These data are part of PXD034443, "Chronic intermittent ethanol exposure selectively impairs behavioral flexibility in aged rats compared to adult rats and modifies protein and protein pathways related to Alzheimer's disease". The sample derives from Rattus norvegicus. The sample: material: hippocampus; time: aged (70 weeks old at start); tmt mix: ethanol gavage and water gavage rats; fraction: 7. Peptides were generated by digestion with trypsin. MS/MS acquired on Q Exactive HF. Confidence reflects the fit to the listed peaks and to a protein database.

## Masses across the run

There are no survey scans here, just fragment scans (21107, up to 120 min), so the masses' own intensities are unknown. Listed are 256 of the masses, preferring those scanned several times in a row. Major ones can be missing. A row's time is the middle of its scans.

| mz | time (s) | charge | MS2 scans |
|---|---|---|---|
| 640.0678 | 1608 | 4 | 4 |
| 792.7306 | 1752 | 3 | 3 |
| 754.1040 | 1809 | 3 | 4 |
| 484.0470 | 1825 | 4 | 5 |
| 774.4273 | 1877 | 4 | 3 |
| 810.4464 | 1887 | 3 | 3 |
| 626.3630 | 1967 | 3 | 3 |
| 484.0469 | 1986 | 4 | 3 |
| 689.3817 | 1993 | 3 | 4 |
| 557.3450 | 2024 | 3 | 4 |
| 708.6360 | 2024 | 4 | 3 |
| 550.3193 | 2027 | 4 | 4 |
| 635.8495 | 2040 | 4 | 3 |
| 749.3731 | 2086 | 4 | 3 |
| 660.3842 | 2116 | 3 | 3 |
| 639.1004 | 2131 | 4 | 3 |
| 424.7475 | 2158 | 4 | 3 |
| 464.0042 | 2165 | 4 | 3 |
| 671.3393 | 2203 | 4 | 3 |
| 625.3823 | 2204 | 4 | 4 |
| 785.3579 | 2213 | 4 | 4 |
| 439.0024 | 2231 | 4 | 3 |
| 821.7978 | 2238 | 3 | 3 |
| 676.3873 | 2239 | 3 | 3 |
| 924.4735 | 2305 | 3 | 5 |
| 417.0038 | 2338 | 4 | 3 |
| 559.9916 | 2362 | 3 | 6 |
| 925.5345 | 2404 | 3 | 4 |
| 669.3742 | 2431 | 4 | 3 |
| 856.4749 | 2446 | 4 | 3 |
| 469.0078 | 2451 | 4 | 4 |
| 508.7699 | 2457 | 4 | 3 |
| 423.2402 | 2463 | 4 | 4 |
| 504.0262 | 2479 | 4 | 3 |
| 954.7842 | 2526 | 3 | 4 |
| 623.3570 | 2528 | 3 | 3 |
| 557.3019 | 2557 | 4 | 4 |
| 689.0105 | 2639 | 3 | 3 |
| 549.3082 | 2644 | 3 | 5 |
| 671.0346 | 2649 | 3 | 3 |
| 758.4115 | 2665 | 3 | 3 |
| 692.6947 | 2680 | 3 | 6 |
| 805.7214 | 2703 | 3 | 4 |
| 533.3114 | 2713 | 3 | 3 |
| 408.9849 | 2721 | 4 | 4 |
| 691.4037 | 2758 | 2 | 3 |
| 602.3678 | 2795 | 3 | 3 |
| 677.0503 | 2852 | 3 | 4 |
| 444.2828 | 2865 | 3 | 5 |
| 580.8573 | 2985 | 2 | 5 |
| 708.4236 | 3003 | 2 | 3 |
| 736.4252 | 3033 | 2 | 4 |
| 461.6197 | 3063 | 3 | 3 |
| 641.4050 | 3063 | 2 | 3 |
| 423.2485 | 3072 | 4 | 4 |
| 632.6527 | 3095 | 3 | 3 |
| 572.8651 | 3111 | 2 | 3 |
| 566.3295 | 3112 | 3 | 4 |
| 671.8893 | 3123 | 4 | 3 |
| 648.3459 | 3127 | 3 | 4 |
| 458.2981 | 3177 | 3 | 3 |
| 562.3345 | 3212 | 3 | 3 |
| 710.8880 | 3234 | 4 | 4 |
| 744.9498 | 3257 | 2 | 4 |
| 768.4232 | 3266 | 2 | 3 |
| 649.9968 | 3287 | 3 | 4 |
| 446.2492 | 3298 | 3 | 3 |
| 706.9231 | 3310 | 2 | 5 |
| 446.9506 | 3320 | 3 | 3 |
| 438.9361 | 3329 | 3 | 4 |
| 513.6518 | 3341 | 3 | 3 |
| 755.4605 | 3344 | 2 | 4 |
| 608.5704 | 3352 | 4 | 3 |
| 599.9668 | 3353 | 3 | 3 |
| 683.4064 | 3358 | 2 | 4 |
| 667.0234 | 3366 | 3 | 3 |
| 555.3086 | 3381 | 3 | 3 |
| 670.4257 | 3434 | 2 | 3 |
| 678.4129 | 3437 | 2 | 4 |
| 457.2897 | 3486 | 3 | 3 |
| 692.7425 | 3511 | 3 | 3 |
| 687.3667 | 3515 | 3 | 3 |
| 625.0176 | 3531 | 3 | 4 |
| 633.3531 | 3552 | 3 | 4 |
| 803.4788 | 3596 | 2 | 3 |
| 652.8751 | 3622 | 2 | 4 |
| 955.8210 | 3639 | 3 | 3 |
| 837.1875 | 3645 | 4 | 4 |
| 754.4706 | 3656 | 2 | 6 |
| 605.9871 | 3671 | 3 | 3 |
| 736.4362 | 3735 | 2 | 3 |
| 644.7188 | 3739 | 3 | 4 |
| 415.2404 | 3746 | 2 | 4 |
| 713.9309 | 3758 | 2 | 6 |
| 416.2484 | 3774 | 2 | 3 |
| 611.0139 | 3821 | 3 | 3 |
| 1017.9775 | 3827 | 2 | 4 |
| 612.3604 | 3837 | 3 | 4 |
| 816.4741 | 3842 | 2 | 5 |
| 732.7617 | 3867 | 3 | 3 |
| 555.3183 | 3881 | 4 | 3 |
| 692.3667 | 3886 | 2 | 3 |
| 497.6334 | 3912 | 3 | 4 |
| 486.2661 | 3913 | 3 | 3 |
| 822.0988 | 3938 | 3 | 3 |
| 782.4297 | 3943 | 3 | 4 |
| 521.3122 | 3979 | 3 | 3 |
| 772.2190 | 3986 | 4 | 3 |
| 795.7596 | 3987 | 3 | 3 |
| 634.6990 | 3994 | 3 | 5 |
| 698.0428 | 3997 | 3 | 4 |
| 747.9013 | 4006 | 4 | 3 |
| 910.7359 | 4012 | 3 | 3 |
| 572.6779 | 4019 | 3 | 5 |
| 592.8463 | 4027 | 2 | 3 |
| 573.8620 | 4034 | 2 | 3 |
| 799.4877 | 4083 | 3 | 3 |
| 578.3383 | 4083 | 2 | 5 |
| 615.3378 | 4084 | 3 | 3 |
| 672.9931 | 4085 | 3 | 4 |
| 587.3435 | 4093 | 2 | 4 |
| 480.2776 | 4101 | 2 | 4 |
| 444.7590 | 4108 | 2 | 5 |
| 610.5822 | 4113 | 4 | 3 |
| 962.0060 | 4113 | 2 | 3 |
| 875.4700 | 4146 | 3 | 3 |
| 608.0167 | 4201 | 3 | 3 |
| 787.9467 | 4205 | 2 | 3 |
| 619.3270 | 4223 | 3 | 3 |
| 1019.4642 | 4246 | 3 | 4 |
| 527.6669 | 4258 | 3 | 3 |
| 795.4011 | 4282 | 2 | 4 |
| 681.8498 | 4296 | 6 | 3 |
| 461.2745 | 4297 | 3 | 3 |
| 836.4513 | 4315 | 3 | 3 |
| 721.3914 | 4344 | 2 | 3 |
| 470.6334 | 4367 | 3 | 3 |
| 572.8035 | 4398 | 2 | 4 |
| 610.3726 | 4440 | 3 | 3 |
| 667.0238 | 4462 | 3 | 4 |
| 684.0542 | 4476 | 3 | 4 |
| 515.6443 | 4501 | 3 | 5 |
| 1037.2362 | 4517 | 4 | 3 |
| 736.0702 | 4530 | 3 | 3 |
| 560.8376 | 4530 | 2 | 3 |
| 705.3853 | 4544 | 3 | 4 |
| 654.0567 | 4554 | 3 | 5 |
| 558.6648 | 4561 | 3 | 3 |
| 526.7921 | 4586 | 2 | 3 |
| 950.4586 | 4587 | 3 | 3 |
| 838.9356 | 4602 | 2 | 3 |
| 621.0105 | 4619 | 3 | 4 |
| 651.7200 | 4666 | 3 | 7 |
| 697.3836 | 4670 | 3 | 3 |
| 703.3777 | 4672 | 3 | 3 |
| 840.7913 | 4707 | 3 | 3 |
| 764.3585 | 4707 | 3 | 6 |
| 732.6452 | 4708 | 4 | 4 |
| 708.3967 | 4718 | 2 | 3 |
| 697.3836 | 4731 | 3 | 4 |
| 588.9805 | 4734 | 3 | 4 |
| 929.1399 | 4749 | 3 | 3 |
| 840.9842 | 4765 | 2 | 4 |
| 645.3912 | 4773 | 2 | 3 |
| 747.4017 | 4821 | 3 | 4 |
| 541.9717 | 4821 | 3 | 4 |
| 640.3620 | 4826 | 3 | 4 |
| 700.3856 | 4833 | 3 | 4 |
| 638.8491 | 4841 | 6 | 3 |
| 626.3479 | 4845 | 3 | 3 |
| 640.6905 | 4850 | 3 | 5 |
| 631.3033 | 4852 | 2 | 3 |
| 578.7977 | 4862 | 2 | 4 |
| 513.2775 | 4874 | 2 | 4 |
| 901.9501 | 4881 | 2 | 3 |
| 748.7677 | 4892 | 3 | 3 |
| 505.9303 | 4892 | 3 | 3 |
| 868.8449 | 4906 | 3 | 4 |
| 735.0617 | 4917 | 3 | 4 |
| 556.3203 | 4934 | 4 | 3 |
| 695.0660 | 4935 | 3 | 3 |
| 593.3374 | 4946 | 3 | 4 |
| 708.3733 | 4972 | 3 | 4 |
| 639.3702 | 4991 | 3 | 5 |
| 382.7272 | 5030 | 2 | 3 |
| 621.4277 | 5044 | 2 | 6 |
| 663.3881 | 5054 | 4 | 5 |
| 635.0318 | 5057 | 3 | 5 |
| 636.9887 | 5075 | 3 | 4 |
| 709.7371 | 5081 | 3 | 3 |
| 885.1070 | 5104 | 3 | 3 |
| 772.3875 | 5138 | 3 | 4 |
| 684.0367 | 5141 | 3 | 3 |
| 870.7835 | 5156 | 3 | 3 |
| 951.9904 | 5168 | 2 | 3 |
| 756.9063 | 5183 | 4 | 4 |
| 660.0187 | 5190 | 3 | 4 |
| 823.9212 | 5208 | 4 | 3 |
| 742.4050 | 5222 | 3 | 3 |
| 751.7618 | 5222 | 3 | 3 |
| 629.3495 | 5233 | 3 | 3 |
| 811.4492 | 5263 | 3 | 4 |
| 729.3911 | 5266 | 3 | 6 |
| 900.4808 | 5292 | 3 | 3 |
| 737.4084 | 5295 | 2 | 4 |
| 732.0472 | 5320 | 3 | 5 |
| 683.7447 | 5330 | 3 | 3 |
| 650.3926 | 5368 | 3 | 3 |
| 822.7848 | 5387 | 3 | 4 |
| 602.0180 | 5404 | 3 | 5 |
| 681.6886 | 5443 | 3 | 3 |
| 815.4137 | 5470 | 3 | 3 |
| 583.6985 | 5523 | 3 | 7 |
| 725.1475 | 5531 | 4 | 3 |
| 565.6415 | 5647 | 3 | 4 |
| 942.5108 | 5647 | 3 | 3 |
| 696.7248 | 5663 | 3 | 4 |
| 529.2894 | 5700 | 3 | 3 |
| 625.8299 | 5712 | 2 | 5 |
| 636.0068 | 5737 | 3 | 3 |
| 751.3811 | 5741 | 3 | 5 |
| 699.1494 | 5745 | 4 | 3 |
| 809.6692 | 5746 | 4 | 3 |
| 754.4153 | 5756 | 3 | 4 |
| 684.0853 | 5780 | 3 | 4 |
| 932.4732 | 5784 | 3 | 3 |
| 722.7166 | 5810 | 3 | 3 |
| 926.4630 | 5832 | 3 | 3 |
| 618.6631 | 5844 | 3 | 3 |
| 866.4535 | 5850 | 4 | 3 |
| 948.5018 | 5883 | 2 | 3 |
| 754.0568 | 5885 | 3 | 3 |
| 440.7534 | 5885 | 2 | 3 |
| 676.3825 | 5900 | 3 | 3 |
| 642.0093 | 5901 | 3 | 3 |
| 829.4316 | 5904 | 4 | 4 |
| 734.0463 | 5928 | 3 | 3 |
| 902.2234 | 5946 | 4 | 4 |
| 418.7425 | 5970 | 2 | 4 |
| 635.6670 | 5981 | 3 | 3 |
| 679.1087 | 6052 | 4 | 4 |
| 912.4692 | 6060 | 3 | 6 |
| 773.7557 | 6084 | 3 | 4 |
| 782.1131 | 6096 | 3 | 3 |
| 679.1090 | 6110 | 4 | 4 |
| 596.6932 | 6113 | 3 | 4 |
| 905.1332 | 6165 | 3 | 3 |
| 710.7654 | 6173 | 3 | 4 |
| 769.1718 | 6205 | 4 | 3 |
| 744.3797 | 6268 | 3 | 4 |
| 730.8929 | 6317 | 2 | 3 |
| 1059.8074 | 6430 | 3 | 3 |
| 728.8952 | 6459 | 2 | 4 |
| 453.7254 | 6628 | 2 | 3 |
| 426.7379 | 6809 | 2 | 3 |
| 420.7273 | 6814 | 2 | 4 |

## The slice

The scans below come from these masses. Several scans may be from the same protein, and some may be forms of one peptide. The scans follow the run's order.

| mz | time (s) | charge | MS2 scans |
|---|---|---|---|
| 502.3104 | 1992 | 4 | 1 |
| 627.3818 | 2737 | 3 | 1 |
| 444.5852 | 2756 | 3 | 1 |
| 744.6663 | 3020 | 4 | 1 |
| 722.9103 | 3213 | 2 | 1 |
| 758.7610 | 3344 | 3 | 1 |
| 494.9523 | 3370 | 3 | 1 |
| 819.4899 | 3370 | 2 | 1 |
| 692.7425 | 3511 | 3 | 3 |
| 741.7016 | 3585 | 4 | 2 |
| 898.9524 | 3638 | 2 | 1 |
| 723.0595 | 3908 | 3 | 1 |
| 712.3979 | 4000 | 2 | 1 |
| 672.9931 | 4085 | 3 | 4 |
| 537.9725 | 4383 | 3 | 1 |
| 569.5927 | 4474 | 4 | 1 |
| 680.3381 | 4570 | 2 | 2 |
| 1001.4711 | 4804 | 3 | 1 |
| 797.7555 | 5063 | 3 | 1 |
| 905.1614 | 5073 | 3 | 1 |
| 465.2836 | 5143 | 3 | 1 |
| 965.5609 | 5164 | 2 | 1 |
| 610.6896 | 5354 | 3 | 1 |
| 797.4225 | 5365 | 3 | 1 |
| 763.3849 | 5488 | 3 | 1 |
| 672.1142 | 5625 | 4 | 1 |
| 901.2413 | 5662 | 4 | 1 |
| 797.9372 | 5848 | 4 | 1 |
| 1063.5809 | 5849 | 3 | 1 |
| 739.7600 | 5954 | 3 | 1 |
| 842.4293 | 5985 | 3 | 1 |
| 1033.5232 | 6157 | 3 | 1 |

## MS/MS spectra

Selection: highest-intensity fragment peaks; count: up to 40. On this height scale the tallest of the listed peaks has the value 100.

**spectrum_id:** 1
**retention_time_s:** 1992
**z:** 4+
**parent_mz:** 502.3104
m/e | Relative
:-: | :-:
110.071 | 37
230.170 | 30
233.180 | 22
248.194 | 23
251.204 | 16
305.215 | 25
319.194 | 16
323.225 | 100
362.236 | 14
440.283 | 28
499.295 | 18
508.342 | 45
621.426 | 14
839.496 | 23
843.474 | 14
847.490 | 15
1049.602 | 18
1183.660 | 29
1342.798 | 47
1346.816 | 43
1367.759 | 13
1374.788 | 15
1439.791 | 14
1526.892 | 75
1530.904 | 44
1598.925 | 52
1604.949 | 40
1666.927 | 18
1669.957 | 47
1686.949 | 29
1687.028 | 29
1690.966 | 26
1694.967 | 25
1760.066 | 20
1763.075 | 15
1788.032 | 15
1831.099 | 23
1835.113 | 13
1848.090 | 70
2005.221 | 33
Leading candidate: unknown

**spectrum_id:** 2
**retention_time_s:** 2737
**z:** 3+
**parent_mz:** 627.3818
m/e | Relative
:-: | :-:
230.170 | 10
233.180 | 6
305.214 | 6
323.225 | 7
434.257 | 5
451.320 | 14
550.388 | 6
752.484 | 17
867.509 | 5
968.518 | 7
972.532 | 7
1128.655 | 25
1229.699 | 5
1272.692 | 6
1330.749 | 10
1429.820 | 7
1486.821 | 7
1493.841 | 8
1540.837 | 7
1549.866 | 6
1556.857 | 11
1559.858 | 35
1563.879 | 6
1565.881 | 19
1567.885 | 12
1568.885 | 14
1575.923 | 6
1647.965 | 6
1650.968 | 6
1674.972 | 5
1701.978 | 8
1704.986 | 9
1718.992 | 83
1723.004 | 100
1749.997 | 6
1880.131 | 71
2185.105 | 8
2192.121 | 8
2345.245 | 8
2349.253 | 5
Leading candidate: (+304.21)-EK(+304.21)FDTTVK(+304.21)
Estimated confidence: very high
Identified fragments:
ion	m/z
y1	451.320
y2	550.388
y4	752.484
y5	867.509
b1	434.257
b4	1128.655
b5	1229.699
b6	1330.749
b7	1429.820
prec	1880.131
intact tag	305.214

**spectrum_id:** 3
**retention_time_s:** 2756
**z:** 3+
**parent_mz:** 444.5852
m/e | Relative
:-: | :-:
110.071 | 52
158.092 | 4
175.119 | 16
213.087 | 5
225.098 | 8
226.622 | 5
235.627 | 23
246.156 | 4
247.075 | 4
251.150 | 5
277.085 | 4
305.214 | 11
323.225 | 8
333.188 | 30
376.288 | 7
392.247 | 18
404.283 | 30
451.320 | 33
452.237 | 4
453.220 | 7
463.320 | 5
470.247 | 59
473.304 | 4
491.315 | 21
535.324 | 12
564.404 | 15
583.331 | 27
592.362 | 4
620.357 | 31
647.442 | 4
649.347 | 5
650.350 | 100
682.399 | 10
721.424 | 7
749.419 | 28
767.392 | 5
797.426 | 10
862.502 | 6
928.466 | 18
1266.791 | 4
Leading candidate: (+304.21)-VMDVIHSAR
Estimated confidence: very high
Identified fragments:
ion	m/z
y1	175.119
y2	246.156
y3	333.188
y4	470.247
y4^2+	235.627
y5	583.331
y6	682.399
y7	797.426
y8	928.466
b1	404.283
b2	535.324
b3	650.350
b4	749.419
b5	862.502
y1-17	158.092
y4-18	452.237
y4-17	453.220
y4-18^2+	226.622
a1	376.288
a4	721.424
int. HS	225.098
int. MD	247.075
int. IH	251.150
imm H	110.071
intact tag	305.214

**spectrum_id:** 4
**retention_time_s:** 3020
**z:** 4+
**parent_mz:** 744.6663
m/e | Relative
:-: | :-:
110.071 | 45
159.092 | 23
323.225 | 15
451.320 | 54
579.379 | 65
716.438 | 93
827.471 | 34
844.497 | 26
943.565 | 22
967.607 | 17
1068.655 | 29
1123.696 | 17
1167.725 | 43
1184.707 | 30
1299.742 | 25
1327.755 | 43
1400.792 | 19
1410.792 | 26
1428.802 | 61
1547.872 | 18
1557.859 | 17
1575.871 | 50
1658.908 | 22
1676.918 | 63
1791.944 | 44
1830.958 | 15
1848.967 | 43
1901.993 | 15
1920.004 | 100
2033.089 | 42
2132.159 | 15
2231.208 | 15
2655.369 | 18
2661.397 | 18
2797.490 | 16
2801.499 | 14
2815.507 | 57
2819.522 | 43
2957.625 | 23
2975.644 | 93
Leading candidate: (+304.21)-K(+304.21)TETVC(+57.02)TFTDGALVQHQK(+304.21)
Estimated confidence: very high
Identified fragments:
ion	m/z
y1	451.320
y2	579.379
y3	716.438
y4	844.497
y5	943.565
y8	1184.707
y9	1299.742
y10	1400.792
b3	967.607
b4	1068.655
b5	1167.725
b6	1327.755
b7	1428.802
b8	1575.871
b9	1676.918
b10	1791.944
b11	1848.967
b12	1920.004
b13	2033.089
b14	2132.159
y4-17	827.471
b7-18	1410.792
b8-18	1557.859
b9-18	1658.908
b11-18	1830.958
b12-18	1901.993
a8	1547.872
prec	2975.644
imm H	110.071

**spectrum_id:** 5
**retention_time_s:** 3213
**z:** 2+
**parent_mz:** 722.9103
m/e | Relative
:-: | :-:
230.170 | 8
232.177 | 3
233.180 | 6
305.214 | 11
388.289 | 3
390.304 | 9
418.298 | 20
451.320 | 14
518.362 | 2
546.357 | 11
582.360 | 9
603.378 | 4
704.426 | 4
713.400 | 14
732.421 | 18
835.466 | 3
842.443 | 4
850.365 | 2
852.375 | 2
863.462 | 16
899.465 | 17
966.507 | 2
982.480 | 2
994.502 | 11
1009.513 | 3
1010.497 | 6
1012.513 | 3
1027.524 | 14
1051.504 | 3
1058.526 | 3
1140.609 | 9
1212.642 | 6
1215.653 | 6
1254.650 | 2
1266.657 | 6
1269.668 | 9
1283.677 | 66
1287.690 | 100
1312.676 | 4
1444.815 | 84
Leading candidate: (+304.21)-LQGEMMK(+304.21)
Estimated confidence: very high
Identified fragments:
ion	m/z
y1	451.320
y2	582.360
y3	713.400
y4	842.443
y5	899.465
y6	1027.524
b1	418.298
b2	546.357
b3	603.378
b4	732.421
b5	863.462
b6	994.502
y6-18	1009.513
y6-17	1010.497
a1	390.304
a2	518.362
a4	704.426
a5	835.466
a6	966.507
prec	1444.815
intact tag	305.214

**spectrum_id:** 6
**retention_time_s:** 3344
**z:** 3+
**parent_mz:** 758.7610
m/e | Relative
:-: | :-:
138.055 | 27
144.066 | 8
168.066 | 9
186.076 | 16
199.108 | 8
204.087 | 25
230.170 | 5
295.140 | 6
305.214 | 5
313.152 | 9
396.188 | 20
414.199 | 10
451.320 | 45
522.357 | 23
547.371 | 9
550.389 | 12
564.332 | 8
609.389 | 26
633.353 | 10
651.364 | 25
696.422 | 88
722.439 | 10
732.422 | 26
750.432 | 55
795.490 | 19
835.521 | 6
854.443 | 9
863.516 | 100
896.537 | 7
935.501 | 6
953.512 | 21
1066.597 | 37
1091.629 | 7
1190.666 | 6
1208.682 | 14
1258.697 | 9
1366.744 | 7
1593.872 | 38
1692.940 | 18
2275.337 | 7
Leading candidate: none found

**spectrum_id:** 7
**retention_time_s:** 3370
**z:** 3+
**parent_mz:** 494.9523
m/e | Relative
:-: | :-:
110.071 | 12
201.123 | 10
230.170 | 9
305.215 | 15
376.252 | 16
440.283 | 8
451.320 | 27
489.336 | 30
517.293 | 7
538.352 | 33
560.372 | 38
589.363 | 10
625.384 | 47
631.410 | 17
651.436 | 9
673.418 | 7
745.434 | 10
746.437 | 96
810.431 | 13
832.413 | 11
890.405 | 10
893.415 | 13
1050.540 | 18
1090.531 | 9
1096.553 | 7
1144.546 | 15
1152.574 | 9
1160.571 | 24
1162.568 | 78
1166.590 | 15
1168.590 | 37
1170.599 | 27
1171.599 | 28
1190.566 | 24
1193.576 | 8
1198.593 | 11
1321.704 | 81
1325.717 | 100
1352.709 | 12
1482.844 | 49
Leading candidate: (+304.21)-YQVDLSK(+304.21) + a sodium ion in place of a proton (+21.982 Da) (site open)
Estimated confidence: low
Identified fragments:
ion	m/z
y1	451.320
y2	538.352
y3	651.436
b4	832.413
a1	440.283
prec	1482.844
intact tag	305.215

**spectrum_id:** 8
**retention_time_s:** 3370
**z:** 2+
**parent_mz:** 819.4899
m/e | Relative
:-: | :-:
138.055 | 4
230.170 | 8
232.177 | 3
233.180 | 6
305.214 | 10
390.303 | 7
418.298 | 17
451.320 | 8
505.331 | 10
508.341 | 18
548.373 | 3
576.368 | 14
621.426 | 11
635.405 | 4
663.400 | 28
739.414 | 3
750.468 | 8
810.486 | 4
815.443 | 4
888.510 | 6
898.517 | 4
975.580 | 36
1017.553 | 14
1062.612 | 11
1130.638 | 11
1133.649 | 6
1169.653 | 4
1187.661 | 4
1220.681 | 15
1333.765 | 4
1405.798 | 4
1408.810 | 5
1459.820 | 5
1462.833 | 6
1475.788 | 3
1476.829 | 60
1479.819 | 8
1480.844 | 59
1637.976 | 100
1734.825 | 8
Leading candidate: (+304.21)-LSASPQELGK(+304.21)
Estimated confidence: very high
Identified fragments:
ion	m/z
y1	451.320
y2	508.341
y3	621.426
y4	750.468
y6	975.580
y7	1062.612
y8	1133.649
y9	1220.681
b1	418.298
b2	505.331
b3	576.368
b4	663.400
b6	888.510
b7	1017.553
b8	1130.638
b9	1187.661
b9-18	1169.653
a1	390.303
a3	548.373
a4	635.405
prec-18^2+	810.486
prec	1637.976
intact tag	305.214

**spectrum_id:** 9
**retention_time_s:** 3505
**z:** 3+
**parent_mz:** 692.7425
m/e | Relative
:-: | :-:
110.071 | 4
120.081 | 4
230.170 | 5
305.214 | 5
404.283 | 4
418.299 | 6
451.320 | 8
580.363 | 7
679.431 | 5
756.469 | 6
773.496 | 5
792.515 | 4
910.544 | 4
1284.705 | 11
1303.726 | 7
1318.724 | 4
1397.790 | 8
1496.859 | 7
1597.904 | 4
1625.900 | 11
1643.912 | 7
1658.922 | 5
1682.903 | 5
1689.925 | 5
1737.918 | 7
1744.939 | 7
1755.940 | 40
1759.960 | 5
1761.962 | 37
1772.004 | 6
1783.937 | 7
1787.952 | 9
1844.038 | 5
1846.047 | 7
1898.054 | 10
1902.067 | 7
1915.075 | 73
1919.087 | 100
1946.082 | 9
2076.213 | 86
Leading candidate: (+304.21)-IAQRPGPMELVEK(+304.21)
Estimated confidence: very high
Identified fragments:
ion	m/z
y1	451.320
y2	580.363
y3	679.431
y4	792.515
y9	1303.726
y12	1658.922
b1	418.299
b4	773.496
b9	1284.705
b10	1397.790
b11	1496.859
b12	1625.900
b4-17	756.469
b6-17	910.544
a12	1597.904
prec	2076.213
intact tag	305.214

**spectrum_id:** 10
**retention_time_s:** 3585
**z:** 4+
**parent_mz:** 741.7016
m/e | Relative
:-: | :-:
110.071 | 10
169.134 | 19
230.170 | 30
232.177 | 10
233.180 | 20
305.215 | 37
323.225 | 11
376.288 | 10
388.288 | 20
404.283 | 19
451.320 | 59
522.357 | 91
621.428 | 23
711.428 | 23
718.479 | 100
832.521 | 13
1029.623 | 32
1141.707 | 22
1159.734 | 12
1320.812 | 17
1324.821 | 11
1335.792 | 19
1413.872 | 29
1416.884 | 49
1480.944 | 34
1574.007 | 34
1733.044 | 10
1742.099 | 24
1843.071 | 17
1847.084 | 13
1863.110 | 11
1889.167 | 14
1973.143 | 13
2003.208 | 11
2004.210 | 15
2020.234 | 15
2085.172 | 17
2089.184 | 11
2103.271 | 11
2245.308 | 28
Leading candidate: no confident match

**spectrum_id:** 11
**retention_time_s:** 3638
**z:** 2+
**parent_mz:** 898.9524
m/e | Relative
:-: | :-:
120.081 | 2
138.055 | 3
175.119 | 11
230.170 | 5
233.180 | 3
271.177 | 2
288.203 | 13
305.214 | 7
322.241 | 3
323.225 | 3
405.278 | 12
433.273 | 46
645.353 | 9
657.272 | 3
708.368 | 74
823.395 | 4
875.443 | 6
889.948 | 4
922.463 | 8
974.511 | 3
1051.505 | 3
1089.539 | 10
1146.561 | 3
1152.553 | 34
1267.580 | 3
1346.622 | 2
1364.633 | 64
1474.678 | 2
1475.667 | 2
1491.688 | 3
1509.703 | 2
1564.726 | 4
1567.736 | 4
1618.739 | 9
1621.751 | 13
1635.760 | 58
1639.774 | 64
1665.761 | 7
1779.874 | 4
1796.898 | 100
Leading candidate: (+304.21)-QPDTEVDGFSELR
Estimated confidence: very high
Identified fragments:
ion	m/z
y1	175.119
y2	288.203
y6	708.368
y7	823.395
y8	922.463
y9	1051.505
y10	1152.553
y11	1267.580
y12	1364.633
b1	433.273
b3	645.353
b5	875.443
b6	974.511
b7	1089.539
b8	1146.561
b11	1509.703
y2-17	271.177
y12-18	1346.622
b11-18	1491.688
a1	405.278
prec-18^2+	889.948
prec	1796.898
int. PDTEVD	657.272
imm F	120.081
intact tag	305.214

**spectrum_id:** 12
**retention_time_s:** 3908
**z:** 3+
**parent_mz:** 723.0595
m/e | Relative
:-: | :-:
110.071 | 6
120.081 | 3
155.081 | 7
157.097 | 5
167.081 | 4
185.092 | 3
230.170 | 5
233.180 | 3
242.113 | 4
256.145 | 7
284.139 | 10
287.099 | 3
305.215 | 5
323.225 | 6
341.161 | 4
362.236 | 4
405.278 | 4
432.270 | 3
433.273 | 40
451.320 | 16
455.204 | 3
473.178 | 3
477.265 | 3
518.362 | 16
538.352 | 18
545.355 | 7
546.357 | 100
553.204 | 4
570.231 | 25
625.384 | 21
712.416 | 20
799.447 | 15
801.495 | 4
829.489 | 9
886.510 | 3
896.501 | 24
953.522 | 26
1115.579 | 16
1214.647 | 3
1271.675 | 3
Leading candidate: (+304.21)-GAIPWGNDVGPSSSSK(+304.21)
Estimated confidence: very high
Identified fragments:
ion	m/z
y1	451.320
y2	538.352
y3	625.384
y4	712.416
y5	799.447
y6	896.501
y7	953.522
y7^2+	477.265
b1	362.236
b2	433.273
b3	546.357
b5	829.489
b6	886.510
b8	1115.579
b9	1214.647
b10	1271.675
a2	405.278
a3	518.362
a5	801.495
int. GP	155.081
int. VG	157.097
int. PS-18	167.081
int. PS	185.092
int. GPS	242.113
int. PW-28	256.145
int. PW	284.139
int. GND	287.099
int. PWG	341.161
int. PWGN	455.204
int. WGND	473.178
int. PWGND	570.231
intact tag	305.215

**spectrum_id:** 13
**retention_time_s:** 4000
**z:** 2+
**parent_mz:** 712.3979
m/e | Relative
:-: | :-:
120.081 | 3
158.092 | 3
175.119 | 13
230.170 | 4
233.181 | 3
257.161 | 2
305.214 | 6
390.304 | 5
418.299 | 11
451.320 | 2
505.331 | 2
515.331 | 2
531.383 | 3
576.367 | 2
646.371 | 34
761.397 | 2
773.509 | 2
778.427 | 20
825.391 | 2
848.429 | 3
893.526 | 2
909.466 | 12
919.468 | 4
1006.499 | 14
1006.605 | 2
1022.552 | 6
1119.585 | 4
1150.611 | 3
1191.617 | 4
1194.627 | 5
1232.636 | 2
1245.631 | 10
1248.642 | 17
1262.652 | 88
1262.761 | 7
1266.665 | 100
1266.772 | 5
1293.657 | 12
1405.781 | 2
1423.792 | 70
Leading candidate: (+304.21)-LSASDMLQVR
Estimated confidence: very high
Identified fragments:
ion	m/z
y1	175.119
y4	515.331
y5	646.371
y6	761.397
y7	848.429
y8	919.468
y9	1006.499
b1	418.299
b2	505.331
b3	576.367
b5	778.427
b6	909.466
b7	1022.552
b8	1150.611
y1-17	158.092
y2-17	257.161
a1	390.304
prec	1423.792
intact tag	305.214

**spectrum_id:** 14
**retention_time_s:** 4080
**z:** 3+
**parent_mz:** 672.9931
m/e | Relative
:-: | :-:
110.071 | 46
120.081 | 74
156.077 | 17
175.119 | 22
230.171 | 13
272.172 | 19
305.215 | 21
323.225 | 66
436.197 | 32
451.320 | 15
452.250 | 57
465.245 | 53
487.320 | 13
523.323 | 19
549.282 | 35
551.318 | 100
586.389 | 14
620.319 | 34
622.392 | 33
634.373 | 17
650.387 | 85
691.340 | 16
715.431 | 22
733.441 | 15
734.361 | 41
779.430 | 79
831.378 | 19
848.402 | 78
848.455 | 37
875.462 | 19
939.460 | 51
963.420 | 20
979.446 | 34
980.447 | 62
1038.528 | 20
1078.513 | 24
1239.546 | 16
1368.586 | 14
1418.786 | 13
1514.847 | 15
Leading candidate: (+304.21)-M(+15.99)VVEC(+57.02)VMNNAIC(+57.02)TR
Estimated confidence: very high
Identified fragments:
ion	m/z
y1	175.119
y3	436.197
y4	549.282
y5	620.319
y6	734.361
y7	848.402
y8	979.446
y9	1078.513
b1	452.250
b2	551.318
b3	650.387
b4	779.430
b5	939.460
b6	1038.528
y7-17	831.378
b2-64	487.320
b3-64	586.389
b4-64	715.431
b5-64	875.462
a2	523.323
a3	622.392
intact tag	305.215

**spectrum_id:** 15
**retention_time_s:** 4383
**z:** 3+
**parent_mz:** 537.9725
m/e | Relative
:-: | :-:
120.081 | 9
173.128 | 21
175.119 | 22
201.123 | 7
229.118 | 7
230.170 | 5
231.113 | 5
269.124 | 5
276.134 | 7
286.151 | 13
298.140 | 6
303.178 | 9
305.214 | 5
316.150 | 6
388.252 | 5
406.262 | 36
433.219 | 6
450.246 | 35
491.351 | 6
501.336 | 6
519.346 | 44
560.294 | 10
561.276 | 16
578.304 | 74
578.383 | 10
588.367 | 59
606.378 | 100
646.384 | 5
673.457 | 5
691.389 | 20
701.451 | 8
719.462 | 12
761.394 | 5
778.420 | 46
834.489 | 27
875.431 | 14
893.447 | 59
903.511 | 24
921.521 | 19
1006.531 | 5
Leading candidate: (+304.21)-TLSIDSIQFQR
Estimated confidence: very high
Identified fragments:
ion	m/z
y1	175.119
y2	303.178
y3	450.246
y4	578.304
y5	691.389
y6	778.420
y7	893.447
y8	1006.531
b1	406.262
b2	519.346
b3	606.378
b4	719.462
b5	834.489
b6	921.521
y2-17	286.151
y3-17	433.219
y4-18	560.294
y4-17	561.276
y6-17	761.394
y7-18	875.431
b2-18	501.336
b3-18	588.367
b4-18	701.451
b6-18	903.511
a2	491.351
a3	578.383
int. LS-28	173.128
int. LS	201.123
int. ID	229.118
int. QF	276.134
int. SID-18	298.140
int. SID	316.150
imm F	120.081
intact tag	305.214

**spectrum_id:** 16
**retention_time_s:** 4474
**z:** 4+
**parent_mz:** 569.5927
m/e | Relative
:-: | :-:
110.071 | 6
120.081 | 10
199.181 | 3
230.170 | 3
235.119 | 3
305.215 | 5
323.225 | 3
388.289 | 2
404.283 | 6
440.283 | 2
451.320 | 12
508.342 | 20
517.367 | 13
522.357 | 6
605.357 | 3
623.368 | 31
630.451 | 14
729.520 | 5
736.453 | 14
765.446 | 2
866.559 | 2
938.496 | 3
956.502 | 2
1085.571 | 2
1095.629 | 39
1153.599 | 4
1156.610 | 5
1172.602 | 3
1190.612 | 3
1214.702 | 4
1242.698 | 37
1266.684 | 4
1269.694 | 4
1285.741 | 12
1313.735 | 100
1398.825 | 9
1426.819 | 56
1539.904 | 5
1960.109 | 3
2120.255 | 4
Leading candidate: (+304.21)-K(+304.21)ENDFALIIDGK(+304.21)
Estimated confidence: very high
Identified fragments:
ion	m/z
y1	451.320
y2	508.342
y3	623.368
y4	736.453
b2	866.559
b4	1095.629
b5	1242.698
b6	1313.735
b7	1426.819
b8	1539.904
y3-18	605.357
a5	1214.702
a6	1285.741
a7	1398.825
imm F	120.081
intact tag	305.215

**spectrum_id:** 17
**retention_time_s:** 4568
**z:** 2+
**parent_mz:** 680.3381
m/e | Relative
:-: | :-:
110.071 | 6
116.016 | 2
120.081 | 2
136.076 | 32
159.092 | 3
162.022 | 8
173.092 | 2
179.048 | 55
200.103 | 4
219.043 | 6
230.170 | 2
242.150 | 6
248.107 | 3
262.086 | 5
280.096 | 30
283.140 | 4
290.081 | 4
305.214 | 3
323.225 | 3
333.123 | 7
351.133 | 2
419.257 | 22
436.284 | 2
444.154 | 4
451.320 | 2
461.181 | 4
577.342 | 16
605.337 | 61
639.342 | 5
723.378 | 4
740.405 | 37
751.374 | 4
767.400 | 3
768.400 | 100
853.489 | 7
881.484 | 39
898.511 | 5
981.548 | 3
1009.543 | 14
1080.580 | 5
Leading candidate: (+304.21)-NWYIQATC(+57.02)
Estimated confidence: very high
Identified fragments:
ion	m/z
y1	179.048
y2	280.096
y3	351.133
b1	419.257
b2	605.337
b3	768.400
b4	881.484
b5	1009.543
b6	1080.580
y2-18	262.086
y3-18	333.123
y4-18	461.181
b3-17	751.374
a2	577.342
a3	740.405
a4	853.489
a5	981.548
int. AT	173.092
int. QA	200.103
int. IQ	242.150
imm Y	136.076
imm W	159.092
intact tag	305.214

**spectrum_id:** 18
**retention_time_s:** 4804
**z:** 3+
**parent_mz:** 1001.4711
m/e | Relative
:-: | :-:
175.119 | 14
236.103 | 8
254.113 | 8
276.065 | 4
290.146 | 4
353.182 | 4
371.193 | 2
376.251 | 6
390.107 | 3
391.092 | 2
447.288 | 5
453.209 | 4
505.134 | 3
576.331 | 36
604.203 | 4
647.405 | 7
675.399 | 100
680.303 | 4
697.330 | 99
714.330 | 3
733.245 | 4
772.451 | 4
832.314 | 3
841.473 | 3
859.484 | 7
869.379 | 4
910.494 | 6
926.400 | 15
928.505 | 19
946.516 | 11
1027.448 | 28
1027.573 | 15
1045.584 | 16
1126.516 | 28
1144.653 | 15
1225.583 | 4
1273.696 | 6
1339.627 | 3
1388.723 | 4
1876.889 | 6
Leading candidate: (+304.21)-AAEVPSSVVEDC(+57.02)DNVVTGGDPFYDR
Estimated confidence: very high
Identified fragments:
ion	m/z
y1	175.119
y2	290.146
y3	453.209
y5	697.330
y7	869.379
y8	926.400
y9	1027.448
y10	1126.516
y11	1225.583
y12	1339.627
b1	376.251
b2	447.288
b3	576.331
b4	675.399
b5	772.451
b6	859.484
b7	946.516
b8	1045.584
b9	1144.653
b10	1273.696
b11	1388.723
b15	1876.889
y5-17	680.303
b6-18	841.473
b7-18	928.505
b8-18	1027.573
a4	647.405
int. DC(+57.02)	276.065
int. VPSS	371.193
int. C(+57.02)DN	390.107
int. DC(+57.02)D	391.092
int. DC(+57.02)DN	505.134

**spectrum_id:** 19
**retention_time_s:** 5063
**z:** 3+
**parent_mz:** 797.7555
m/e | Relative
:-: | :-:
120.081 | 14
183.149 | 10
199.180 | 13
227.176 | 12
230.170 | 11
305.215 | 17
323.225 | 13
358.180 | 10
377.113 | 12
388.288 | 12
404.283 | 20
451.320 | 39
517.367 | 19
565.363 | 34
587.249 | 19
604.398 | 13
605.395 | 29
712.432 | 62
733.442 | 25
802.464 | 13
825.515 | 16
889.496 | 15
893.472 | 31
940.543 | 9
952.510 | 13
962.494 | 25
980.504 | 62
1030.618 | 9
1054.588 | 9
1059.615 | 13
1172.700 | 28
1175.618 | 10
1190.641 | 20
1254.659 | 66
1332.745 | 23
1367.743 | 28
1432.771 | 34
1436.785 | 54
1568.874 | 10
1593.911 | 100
Leading candidate: (+304.21)-VLSEC(+57.02)SPLM(+15.99)NDIFNK(+304.21)
Estimated confidence: very high
Identified fragments:
ion	m/z
y1	451.320
y2	565.363
y3	712.432
y4	825.515
y5	940.543
y6	1054.588
b1	404.283
b2	517.367
b3	604.398
b4	733.442
b5	893.472
b6	980.504
b8	1190.641
b6-18	962.494
a6	952.510
int. PLM(+15.99)	358.180
int. SEC(+57.02)	377.113
int. PLM(+15.99)ND	587.249
imm F	120.081
intact tag	305.215

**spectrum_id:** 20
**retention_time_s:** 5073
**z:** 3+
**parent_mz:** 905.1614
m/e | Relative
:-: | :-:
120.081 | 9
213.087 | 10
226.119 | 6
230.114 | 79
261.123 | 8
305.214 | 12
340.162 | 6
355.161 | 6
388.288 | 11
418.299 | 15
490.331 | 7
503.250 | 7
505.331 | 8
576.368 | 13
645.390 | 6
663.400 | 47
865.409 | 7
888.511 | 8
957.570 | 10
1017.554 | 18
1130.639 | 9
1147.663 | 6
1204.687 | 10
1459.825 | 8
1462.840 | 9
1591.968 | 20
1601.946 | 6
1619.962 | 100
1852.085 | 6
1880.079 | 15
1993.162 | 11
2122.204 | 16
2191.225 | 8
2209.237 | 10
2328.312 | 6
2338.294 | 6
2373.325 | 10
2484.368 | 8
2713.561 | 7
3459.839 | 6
Against scan 8, this peptide measures about 1075.50 Da heavier. The peaks in common include that scan's b1, b2, b3, b4, b6, b7 and b8.
Leading candidate: (+304.21)-LSASPQELGK(+304.21)PYLESFQPN
Estimated confidence: very high
Identified fragments:
ion	m/z
y2	230.114
b1	418.299
b2	505.331
b3	576.368
b4	663.400
b6	888.511
b7	1017.554
b8	1130.639
b10	1619.962
b12	1880.079
b13	1993.162
b14	2122.204
b15	2209.237
b17	2484.368
y2-17	213.087
y3-18	340.162
b4-18	645.390
b10-18	1601.946
b15-18	2191.225
b16-18	2338.294
a10	1591.968
a12	1852.085
int. PQ	226.119
int. PY	261.123
int. PQE	355.161
int. GK(+304.21)	490.331
int. PYLE	503.250
int. PQELGK(+304.21)	957.570
imm F	120.081
intact tag	305.214

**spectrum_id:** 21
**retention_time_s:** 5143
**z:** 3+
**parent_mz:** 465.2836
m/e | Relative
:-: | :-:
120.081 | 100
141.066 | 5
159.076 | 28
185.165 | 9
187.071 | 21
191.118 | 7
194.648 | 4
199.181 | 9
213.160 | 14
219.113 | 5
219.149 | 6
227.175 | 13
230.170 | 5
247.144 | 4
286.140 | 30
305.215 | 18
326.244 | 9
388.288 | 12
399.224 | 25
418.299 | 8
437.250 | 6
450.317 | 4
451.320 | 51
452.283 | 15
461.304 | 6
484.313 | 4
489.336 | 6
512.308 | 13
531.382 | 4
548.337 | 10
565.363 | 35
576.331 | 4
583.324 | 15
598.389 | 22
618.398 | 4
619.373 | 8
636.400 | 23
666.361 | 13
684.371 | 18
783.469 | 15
Leading candidate: DAVLLVFANK(+304.21)
Estimated confidence: very high
Identified fragments:
ion	m/z
y1	451.320
y2	565.363
y3	636.400
y4	783.469
b2	187.071
b3	286.140
b4	399.224
b5	512.308
y2-17	548.337
y3-17	619.373
a2	159.076
a5	484.313
int. VL-28	185.165
int. FA-28	191.118
int. LL-28	199.181
int. VL	213.160
int. FA	219.113
int. VF-28	219.149
int. LL	227.175
int. VF	247.144
int. VLL	326.244
imm F	120.081
intact tag	305.215

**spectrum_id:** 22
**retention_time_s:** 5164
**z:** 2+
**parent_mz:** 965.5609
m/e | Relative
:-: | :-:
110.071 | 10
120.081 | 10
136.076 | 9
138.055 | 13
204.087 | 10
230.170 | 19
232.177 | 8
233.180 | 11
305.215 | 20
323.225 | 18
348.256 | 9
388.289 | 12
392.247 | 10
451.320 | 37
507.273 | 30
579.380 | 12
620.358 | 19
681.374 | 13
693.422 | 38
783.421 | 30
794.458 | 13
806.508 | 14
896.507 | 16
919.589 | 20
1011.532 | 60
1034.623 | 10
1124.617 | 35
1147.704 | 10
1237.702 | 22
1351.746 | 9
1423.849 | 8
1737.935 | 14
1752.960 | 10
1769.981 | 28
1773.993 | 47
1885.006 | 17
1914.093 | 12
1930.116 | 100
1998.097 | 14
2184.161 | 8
Leading candidate: (+304.21)-SDLYLDLINQK(+304.21)
Estimated confidence: very high
Identified fragments:
ion	m/z
y1	451.320
y2	579.380
y3	693.422
y4	806.508
y5	919.589
y6	1034.623
y7	1147.704
y9	1423.849
b1	392.247
b2	507.273
b3	620.358
b4	783.421
b5	896.507
b6	1011.532
b7	1124.617
b8	1237.702
b9	1351.746
prec	1930.116
imm Y	136.076
intact tag	305.215

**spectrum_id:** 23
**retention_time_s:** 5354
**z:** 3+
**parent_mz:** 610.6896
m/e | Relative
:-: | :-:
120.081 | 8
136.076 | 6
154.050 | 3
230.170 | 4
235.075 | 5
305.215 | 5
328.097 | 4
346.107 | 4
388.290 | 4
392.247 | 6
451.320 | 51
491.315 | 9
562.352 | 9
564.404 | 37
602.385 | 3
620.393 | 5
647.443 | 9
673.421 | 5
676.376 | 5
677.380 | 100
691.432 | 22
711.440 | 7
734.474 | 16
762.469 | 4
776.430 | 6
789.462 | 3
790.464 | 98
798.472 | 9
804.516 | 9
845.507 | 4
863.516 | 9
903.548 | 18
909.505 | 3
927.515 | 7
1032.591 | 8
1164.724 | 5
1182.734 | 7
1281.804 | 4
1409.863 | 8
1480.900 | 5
Leading candidate: (+304.21)-SVADLIESM(+15.99)LK(+304.21)
Estimated confidence: very high
Identified fragments:
ion	m/z
y1	451.320
y2	564.404
y3	711.440
y4	798.472
y5	927.515
b1	392.247
b2	491.315
b3	562.352
b4	677.380
b5	790.464
b6	903.548
b7	1032.591
y3-64	647.443
y4-64	734.474
y5-64	863.516
y5-18	909.505
a5	762.469
int. SM(+15.99)	235.075
intact tag	305.215

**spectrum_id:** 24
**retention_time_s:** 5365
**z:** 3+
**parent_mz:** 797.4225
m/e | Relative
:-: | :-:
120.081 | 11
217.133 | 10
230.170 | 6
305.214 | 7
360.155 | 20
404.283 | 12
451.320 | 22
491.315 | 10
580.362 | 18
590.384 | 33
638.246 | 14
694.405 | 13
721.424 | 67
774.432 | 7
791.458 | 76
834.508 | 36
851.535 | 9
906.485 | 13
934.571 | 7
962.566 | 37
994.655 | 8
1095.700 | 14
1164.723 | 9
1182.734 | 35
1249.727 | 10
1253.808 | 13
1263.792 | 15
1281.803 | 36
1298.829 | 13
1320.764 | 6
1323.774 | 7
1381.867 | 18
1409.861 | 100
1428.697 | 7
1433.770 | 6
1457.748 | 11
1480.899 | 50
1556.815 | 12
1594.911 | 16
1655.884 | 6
Leading candidate: (+304.21)-VSVMLQPFDYDPNEK(+304.21)
Estimated confidence: very high
Identified fragments:
ion	m/z
y1	451.320
y2	580.362
y3	694.405
y4	791.458
y5	906.485
y9	1428.697
b1	404.283
b2	491.315
b3	590.384
b4	721.424
b5	834.508
b6	962.566
y4-17	774.432
a6	934.571
int. PFD	360.155
int. PFDYD	638.246
imm F	120.081
intact tag	305.214

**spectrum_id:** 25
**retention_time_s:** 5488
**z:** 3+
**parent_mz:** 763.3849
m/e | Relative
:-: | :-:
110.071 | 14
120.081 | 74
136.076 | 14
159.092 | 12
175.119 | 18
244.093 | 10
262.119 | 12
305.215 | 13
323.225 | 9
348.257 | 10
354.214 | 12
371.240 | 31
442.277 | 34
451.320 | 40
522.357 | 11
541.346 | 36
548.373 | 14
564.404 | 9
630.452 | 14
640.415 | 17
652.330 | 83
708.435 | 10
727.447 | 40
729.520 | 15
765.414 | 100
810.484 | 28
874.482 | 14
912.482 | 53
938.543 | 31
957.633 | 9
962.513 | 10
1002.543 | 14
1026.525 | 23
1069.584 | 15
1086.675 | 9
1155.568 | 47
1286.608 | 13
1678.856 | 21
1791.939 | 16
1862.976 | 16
Leading candidate: (+304.21)-TMDIFNEMQM(+15.99)SVVAPVR
Estimated confidence: very high
Identified fragments:
ion	m/z
y1	175.119
y3	371.240
y4	442.277
y5	541.346
y6	640.415
y7	727.447
y8	874.482
y9	1002.543
b3	652.330
b4	765.414
b5	912.482
b6	1026.525
b7	1155.568
b8	1286.608
y3-17	354.214
y8-64	810.484
y9-64	938.543
y10-64	1069.584
int. NE	244.093
int. FN	262.119
imm F	120.081
intact tag	305.215

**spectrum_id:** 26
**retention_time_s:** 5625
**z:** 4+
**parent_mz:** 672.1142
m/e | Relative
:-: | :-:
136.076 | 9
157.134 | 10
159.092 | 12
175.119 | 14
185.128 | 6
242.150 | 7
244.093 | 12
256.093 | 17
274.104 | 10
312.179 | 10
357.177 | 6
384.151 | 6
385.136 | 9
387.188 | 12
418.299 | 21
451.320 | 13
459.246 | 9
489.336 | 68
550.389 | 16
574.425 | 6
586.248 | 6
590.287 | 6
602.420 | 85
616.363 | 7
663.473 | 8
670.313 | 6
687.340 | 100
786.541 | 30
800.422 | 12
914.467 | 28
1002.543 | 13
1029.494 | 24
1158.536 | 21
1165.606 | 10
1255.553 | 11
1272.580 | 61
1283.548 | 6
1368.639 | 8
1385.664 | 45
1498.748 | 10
Leading candidate: (+304.21)-LAIALQDSAIINEDNLPMFHR
Estimated confidence: very high
Identified fragments:
ion	m/z
y1	175.119
y2	312.179
y3	459.246
y4	590.287
y5	687.340
y6	800.422
y7	914.467
y8	1029.494
y9	1158.536
y10	1272.580
y11	1385.664
y12	1498.748
b1	418.299
b2	489.336
b3	602.420
b5	786.541
y5-17	670.313
y10-17	1255.553
y11-17	1368.639
a3	574.425
int. AI-28	157.134
int. AI	185.128
int. LQ	242.150
int. QD	244.093
int. DSA-18	256.093
int. DSA	274.104
int. LQD	357.177
int. DSAI	387.188

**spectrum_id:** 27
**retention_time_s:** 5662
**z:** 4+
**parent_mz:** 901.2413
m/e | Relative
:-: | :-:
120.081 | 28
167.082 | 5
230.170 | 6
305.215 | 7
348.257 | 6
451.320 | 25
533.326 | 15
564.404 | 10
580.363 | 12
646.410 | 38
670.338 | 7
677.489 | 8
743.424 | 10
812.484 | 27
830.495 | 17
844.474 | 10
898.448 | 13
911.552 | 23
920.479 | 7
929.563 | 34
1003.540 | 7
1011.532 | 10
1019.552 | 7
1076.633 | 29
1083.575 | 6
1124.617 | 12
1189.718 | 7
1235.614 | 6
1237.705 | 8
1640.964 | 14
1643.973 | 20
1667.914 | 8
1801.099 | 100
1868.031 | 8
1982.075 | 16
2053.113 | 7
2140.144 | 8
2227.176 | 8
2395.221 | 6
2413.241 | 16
Leading candidate: (+304.21)-IDIPSVFIGESSANSLK(+304.21)DEFTYEK(+304.21)
Estimated confidence: very high
Identified fragments:
ion	m/z
y1	451.320
y2	580.363
y3	743.424
y4	844.474
y7	1235.614
y8	1667.914
y10	1868.031
y11	1982.075
y12	2053.113
y13	2140.144
y14	2227.176
y16	2413.241
b2	533.326
b3	646.410
b5	830.495
b6	929.563
b7	1076.633
b8	1189.718
y16-18	2395.221
b5-18	812.484
b6-18	911.552
imm F	120.081
intact tag	305.215

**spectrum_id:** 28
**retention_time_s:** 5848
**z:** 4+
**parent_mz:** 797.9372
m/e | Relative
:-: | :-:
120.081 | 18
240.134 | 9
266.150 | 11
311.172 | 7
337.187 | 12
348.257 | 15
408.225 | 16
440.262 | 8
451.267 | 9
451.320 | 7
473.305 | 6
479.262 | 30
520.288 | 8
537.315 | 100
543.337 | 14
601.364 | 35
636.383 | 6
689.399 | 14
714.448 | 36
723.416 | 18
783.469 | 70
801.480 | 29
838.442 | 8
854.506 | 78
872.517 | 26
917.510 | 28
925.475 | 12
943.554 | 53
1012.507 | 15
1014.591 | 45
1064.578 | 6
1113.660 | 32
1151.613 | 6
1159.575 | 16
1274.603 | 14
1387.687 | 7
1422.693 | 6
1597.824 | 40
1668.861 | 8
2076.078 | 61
Leading candidate: (+304.21)-PAAGLSAAAVPPAAAAPLLDFSSDSVPPAPR
Estimated confidence: very high
Identified fragments:
ion	m/z
y4	440.262
y5	537.315
y6	636.383
y7	723.416
y8	838.442
y9	925.475
y10	1012.507
y11	1159.575
y12	1274.603
y13	1387.687
y15	1597.824
y16	1668.861
y21	2076.078
b2	473.305
b4	601.364
b5	714.448
b6	801.480
b7	872.517
b8	943.554
b9	1014.591
b10	1113.660
y5-17	520.288
b6-18	783.469
b7-18	854.506
int. PAA	240.134
int. PPA	266.150
int. PAAA	311.172
int. PPAA	337.187
int. PPAAA	408.225
int. PPAAAA	479.262
imm F	120.081

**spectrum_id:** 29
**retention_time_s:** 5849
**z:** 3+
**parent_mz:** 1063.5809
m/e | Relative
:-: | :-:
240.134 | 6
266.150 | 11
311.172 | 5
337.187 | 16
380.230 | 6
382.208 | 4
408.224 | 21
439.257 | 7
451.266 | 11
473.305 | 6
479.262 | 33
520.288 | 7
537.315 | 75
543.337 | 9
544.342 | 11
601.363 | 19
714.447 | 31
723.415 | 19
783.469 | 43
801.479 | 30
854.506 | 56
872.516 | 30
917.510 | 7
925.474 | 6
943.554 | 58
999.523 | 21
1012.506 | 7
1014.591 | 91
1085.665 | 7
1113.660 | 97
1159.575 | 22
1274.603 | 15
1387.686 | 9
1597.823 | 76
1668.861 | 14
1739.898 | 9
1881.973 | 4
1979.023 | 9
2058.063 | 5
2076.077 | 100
Same neutral mass as scan 28, in a different charge state and at about the same time. The peaks in common include scan 28's y9, y10, y11, y12, y13, y15, y16 and y21.
Leading candidate: (+304.21)-PAAGLSAAAVPPAAAAPLLDFSSDSVPPAPR
Estimated confidence: very high
Identified fragments:
ion	m/z
y5	537.315
y7	723.415
y9	925.474
y10	1012.506
y11	1159.575
y12	1274.603
y13	1387.686
y15	1597.823
y16	1668.861
y17	1739.898
y19	1881.973
y20	1979.023
y21	2076.077
b2	473.305
b3	544.342
b4	601.363
b5	714.447
b6	801.479
b7	872.516
b8	943.554
b9	1014.591
b10	1113.660
y5-17	520.288
y21-18	2058.063
b6-18	783.469
b7-18	854.506
a10	1085.665
int. PAA	240.134
int. PPA	266.150
int. PAAA	311.172
int. PPAA	337.187
int. PAAAA	382.208
int. PPAAA	408.224
int. PLLD	439.257
int. PPAAAA	479.262

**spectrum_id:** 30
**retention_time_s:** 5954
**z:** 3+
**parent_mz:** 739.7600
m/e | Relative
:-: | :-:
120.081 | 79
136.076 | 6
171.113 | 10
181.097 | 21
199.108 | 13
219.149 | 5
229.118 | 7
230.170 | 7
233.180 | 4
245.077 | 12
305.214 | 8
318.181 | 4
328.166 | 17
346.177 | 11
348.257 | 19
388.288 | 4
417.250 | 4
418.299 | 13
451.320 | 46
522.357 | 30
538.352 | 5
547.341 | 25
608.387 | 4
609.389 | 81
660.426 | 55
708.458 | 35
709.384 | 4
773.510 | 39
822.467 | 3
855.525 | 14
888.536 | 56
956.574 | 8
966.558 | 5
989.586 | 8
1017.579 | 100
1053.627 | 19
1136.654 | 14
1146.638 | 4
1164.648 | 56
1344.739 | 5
Leading candidate: (+304.21)-IEIIDEFPTFVSAK(+304.21)
Estimated confidence: very high
Identified fragments:
ion	m/z
y1	451.320
y2	522.357
y3	609.389
y4	708.458
y5	855.525
y6	956.574
y7	1053.627
b1	418.299
b2	547.341
b3	660.426
b4	773.510
b5	888.536
b6	1017.579
b7	1164.648
b7-18	1146.638
b9-18	1344.739
a6	989.586
a7	1136.654
int. PT-28	171.113
int. PT-18	181.097
int. PT	199.108
int. ID	229.118
int. DE	245.077
int. FPT-18	328.166
int. FPT	346.177
imm F	120.081
intact tag	305.214

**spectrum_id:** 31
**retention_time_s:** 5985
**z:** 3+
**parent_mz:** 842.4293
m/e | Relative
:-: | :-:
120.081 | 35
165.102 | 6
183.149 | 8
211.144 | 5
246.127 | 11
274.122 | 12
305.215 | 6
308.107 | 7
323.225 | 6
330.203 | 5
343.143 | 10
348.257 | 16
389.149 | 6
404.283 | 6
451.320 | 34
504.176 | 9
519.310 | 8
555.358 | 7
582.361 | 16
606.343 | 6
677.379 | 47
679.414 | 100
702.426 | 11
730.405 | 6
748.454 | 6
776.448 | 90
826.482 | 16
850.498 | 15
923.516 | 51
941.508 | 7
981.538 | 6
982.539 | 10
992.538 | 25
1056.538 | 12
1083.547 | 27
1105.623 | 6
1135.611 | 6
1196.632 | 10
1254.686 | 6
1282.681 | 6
Leading candidate: (+304.21)-VDSAVFC(+57.02)LC(+57.02)LDDFPMK(+304.21)
Estimated confidence: very high
Identified fragments:
ion	m/z
y1	451.320
y2	582.361
y3	679.414
y4	826.482
y5	941.508
y6	1056.538
b1	404.283
b2	519.310
b3	606.343
b4	677.379
b5	776.448
b6	923.516
b7	1083.547
b8	1196.632
a5	748.454
int. C(+57.02)L-28	246.127
int. C(+57.02)L	274.122
int. FC(+57.02)	308.107
int. C(+57.02)LD	389.149
int. C(+57.02)LDD	504.176
imm F	120.081
intact tag	305.215

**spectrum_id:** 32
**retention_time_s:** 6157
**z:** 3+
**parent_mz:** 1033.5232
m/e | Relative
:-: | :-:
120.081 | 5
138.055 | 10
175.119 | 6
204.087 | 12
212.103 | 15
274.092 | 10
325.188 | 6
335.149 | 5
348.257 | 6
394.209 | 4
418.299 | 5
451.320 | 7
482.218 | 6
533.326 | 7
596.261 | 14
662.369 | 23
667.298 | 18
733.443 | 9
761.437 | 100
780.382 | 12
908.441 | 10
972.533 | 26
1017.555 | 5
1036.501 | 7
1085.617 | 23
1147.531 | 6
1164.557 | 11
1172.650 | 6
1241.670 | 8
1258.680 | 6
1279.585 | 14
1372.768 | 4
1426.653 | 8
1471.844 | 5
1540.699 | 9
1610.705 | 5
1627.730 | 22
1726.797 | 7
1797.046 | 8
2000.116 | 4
Leading candidate: (+304.21)-LDEVPNLSSLVSNFDQQQLANFC(+57.02)R
Estimated confidence: very high
Identified fragments:
ion	m/z
y1	175.119
y2	335.149
y3	482.218
y4	596.261
y5	667.298
y6	780.382
y7	908.441
y8	1036.501
y9	1164.557
y10	1279.585
y11	1426.653
y12	1540.699
y13	1627.730
y14	1726.797
b1	418.299
b2	533.326
b3	662.369
b4	761.437
b6	972.533
b7	1085.617
b8	1172.650
b10	1372.768
b11	1471.844
y9-17	1147.531
y13-17	1610.705
b9-18	1241.670
a4	733.443
int. PN	212.103
int. PNL	325.188
imm F	120.081

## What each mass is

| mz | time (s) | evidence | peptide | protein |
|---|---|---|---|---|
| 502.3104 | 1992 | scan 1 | unknown | - |
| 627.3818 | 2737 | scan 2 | (+304.21)-EK(+304.21)FDTTVK(+304.21) | Cpt2 |
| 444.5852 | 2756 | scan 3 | (+304.21)-VMDVIHSAR | Pgs1 |
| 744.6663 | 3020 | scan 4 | (+304.21)-K(+304.21)TETVC(+57.02)TFTDGALVQHQK(+304.21) | Fabp5 |
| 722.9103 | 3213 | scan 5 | (+304.21)-LQGEMMK(+304.21) | Vapa |
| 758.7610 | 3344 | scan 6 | unknown | - |
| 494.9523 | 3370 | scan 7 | (+304.21)-YQVDLSK(+304.21) plus a sodium ion in place of a proton (+21.982 Da), site not determined (only a guess) | Atp1a2, if the peptide is right |
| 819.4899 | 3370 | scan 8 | (+304.21)-LSASPQELGK(+304.21) | Rtn4 |
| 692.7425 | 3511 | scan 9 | (+304.21)-IAQRPGPMELVEK(+304.21) | Mrtfb |
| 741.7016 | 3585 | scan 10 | unknown | - |
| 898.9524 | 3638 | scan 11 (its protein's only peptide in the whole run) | (+304.21)-QPDTEVDGFSELR | Parp1 (rests on one peptide) |
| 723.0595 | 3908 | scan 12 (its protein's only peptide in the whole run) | (+304.21)-GAIPWGNDVGPSSSSK(+304.21) | Asap1 (rests on one peptide) |
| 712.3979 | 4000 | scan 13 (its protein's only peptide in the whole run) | (+304.21)-LSASDMLQVR | Wdr48 (rests on one peptide) |
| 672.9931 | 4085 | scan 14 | (+304.21)-M(+15.99)VVEC(+57.02)VMNNAIC(+57.02)TR | Fabp5 |
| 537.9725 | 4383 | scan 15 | (+304.21)-TLSIDSIQFQR | Cpt2 |
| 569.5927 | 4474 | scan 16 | (+304.21)-K(+304.21)ENDFALIIDGK(+304.21) | Atp8a1 |
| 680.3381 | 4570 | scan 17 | (+304.21)-NWYIQATC(+57.02) | Arf1 (or a close relative) |
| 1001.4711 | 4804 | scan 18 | (+304.21)-AAEVPSSVVEDC(+57.02)DNVVTGGDPFYDR | Kif1a |
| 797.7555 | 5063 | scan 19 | (+304.21)-VLSEC(+57.02)SPLM(+15.99)NDIFNK(+304.21) | Copb1 |
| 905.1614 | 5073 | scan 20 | (+304.21)-LSASPQELGK(+304.21)PYLESFQPN | Rtn4 |
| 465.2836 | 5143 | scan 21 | DAVLLVFANK(+304.21) | Arf1 (or a close relative) |
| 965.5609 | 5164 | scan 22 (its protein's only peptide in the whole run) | (+304.21)-SDLYLDLINQK(+304.21) | Rgs3 (rests on one peptide) |
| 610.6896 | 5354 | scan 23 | (+304.21)-SVADLIESM(+15.99)LK(+304.21) | Ldhb |
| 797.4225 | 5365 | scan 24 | (+304.21)-VSVMLQPFDYDPNEK(+304.21) | Vapa (or a close relative) |
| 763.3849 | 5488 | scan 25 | (+304.21)-TMDIFNEMQM(+15.99)SVVAPVR | Rtn4 |
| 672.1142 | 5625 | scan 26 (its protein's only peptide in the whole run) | (+304.21)-LAIALQDSAIINEDNLPMFHR | Efr3a (rests on one peptide) |
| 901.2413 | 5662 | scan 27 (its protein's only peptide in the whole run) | (+304.21)-IDIPSVFIGESSANSLK(+304.21)DEFTYEK(+304.21) | Rnf13 (rests on one peptide) |
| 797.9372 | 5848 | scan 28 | (+304.21)-PAAGLSAAAVPPAAAAPLLDFSSDSVPPAPR | Rtn4 |
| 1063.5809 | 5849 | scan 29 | (+304.21)-PAAGLSAAAVPPAAAAPLLDFSSDSVPPAPR | Rtn4 |
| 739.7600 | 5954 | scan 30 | (+304.21)-IEIIDEFPTFVSAK(+304.21) | Rtn4 |
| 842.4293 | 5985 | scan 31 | (+304.21)-VDSAVFC(+57.02)LC(+57.02)LDDFPMK(+304.21) | Cpt2 |
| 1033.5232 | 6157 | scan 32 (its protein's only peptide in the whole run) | (+304.21)-LDEVPNLSSLVSNFDQQQLANFC(+57.02)R | Trpc4ap (rests on one peptide) |

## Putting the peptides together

- Scans 2, 15 and 31: 3 peptides of Carnitine O-palmitoyltransferase 2, mitochondrial (Cpt2, P18886). These scans cover residues 318-333 and 432-450 of its 658 residues.
- Scans 4 and 14: 2 peptides of Fatty acid-binding protein 5 (Fabp5, P55053). These scans cover residues 82-99 and 116-129 of its 135 residues.
- Scans 5 and 24: 2 peptides of Vesicle-associated membrane protein-associated protein A (Vapa, Q9Z270). These scans cover residues 76-90 and 182-188 of its 249 residues. 1 of the peptides could also come from a close relative.
- Scans 8, 20, 25, 28, 29 and 30: 5 peptides of Reticulon-4 (Rtn4, Q9JK11). These scans cover residues 61-91, 347-363, 763-781 and 839-852 of its 1163 residues.
- Scans 17 and 21: 2 peptides of ADP-ribosylation factor 1 (Arf1, P84079). These scans cover residues 118-127 and 152-159 of its 181 residues. Each could also come from a close relative.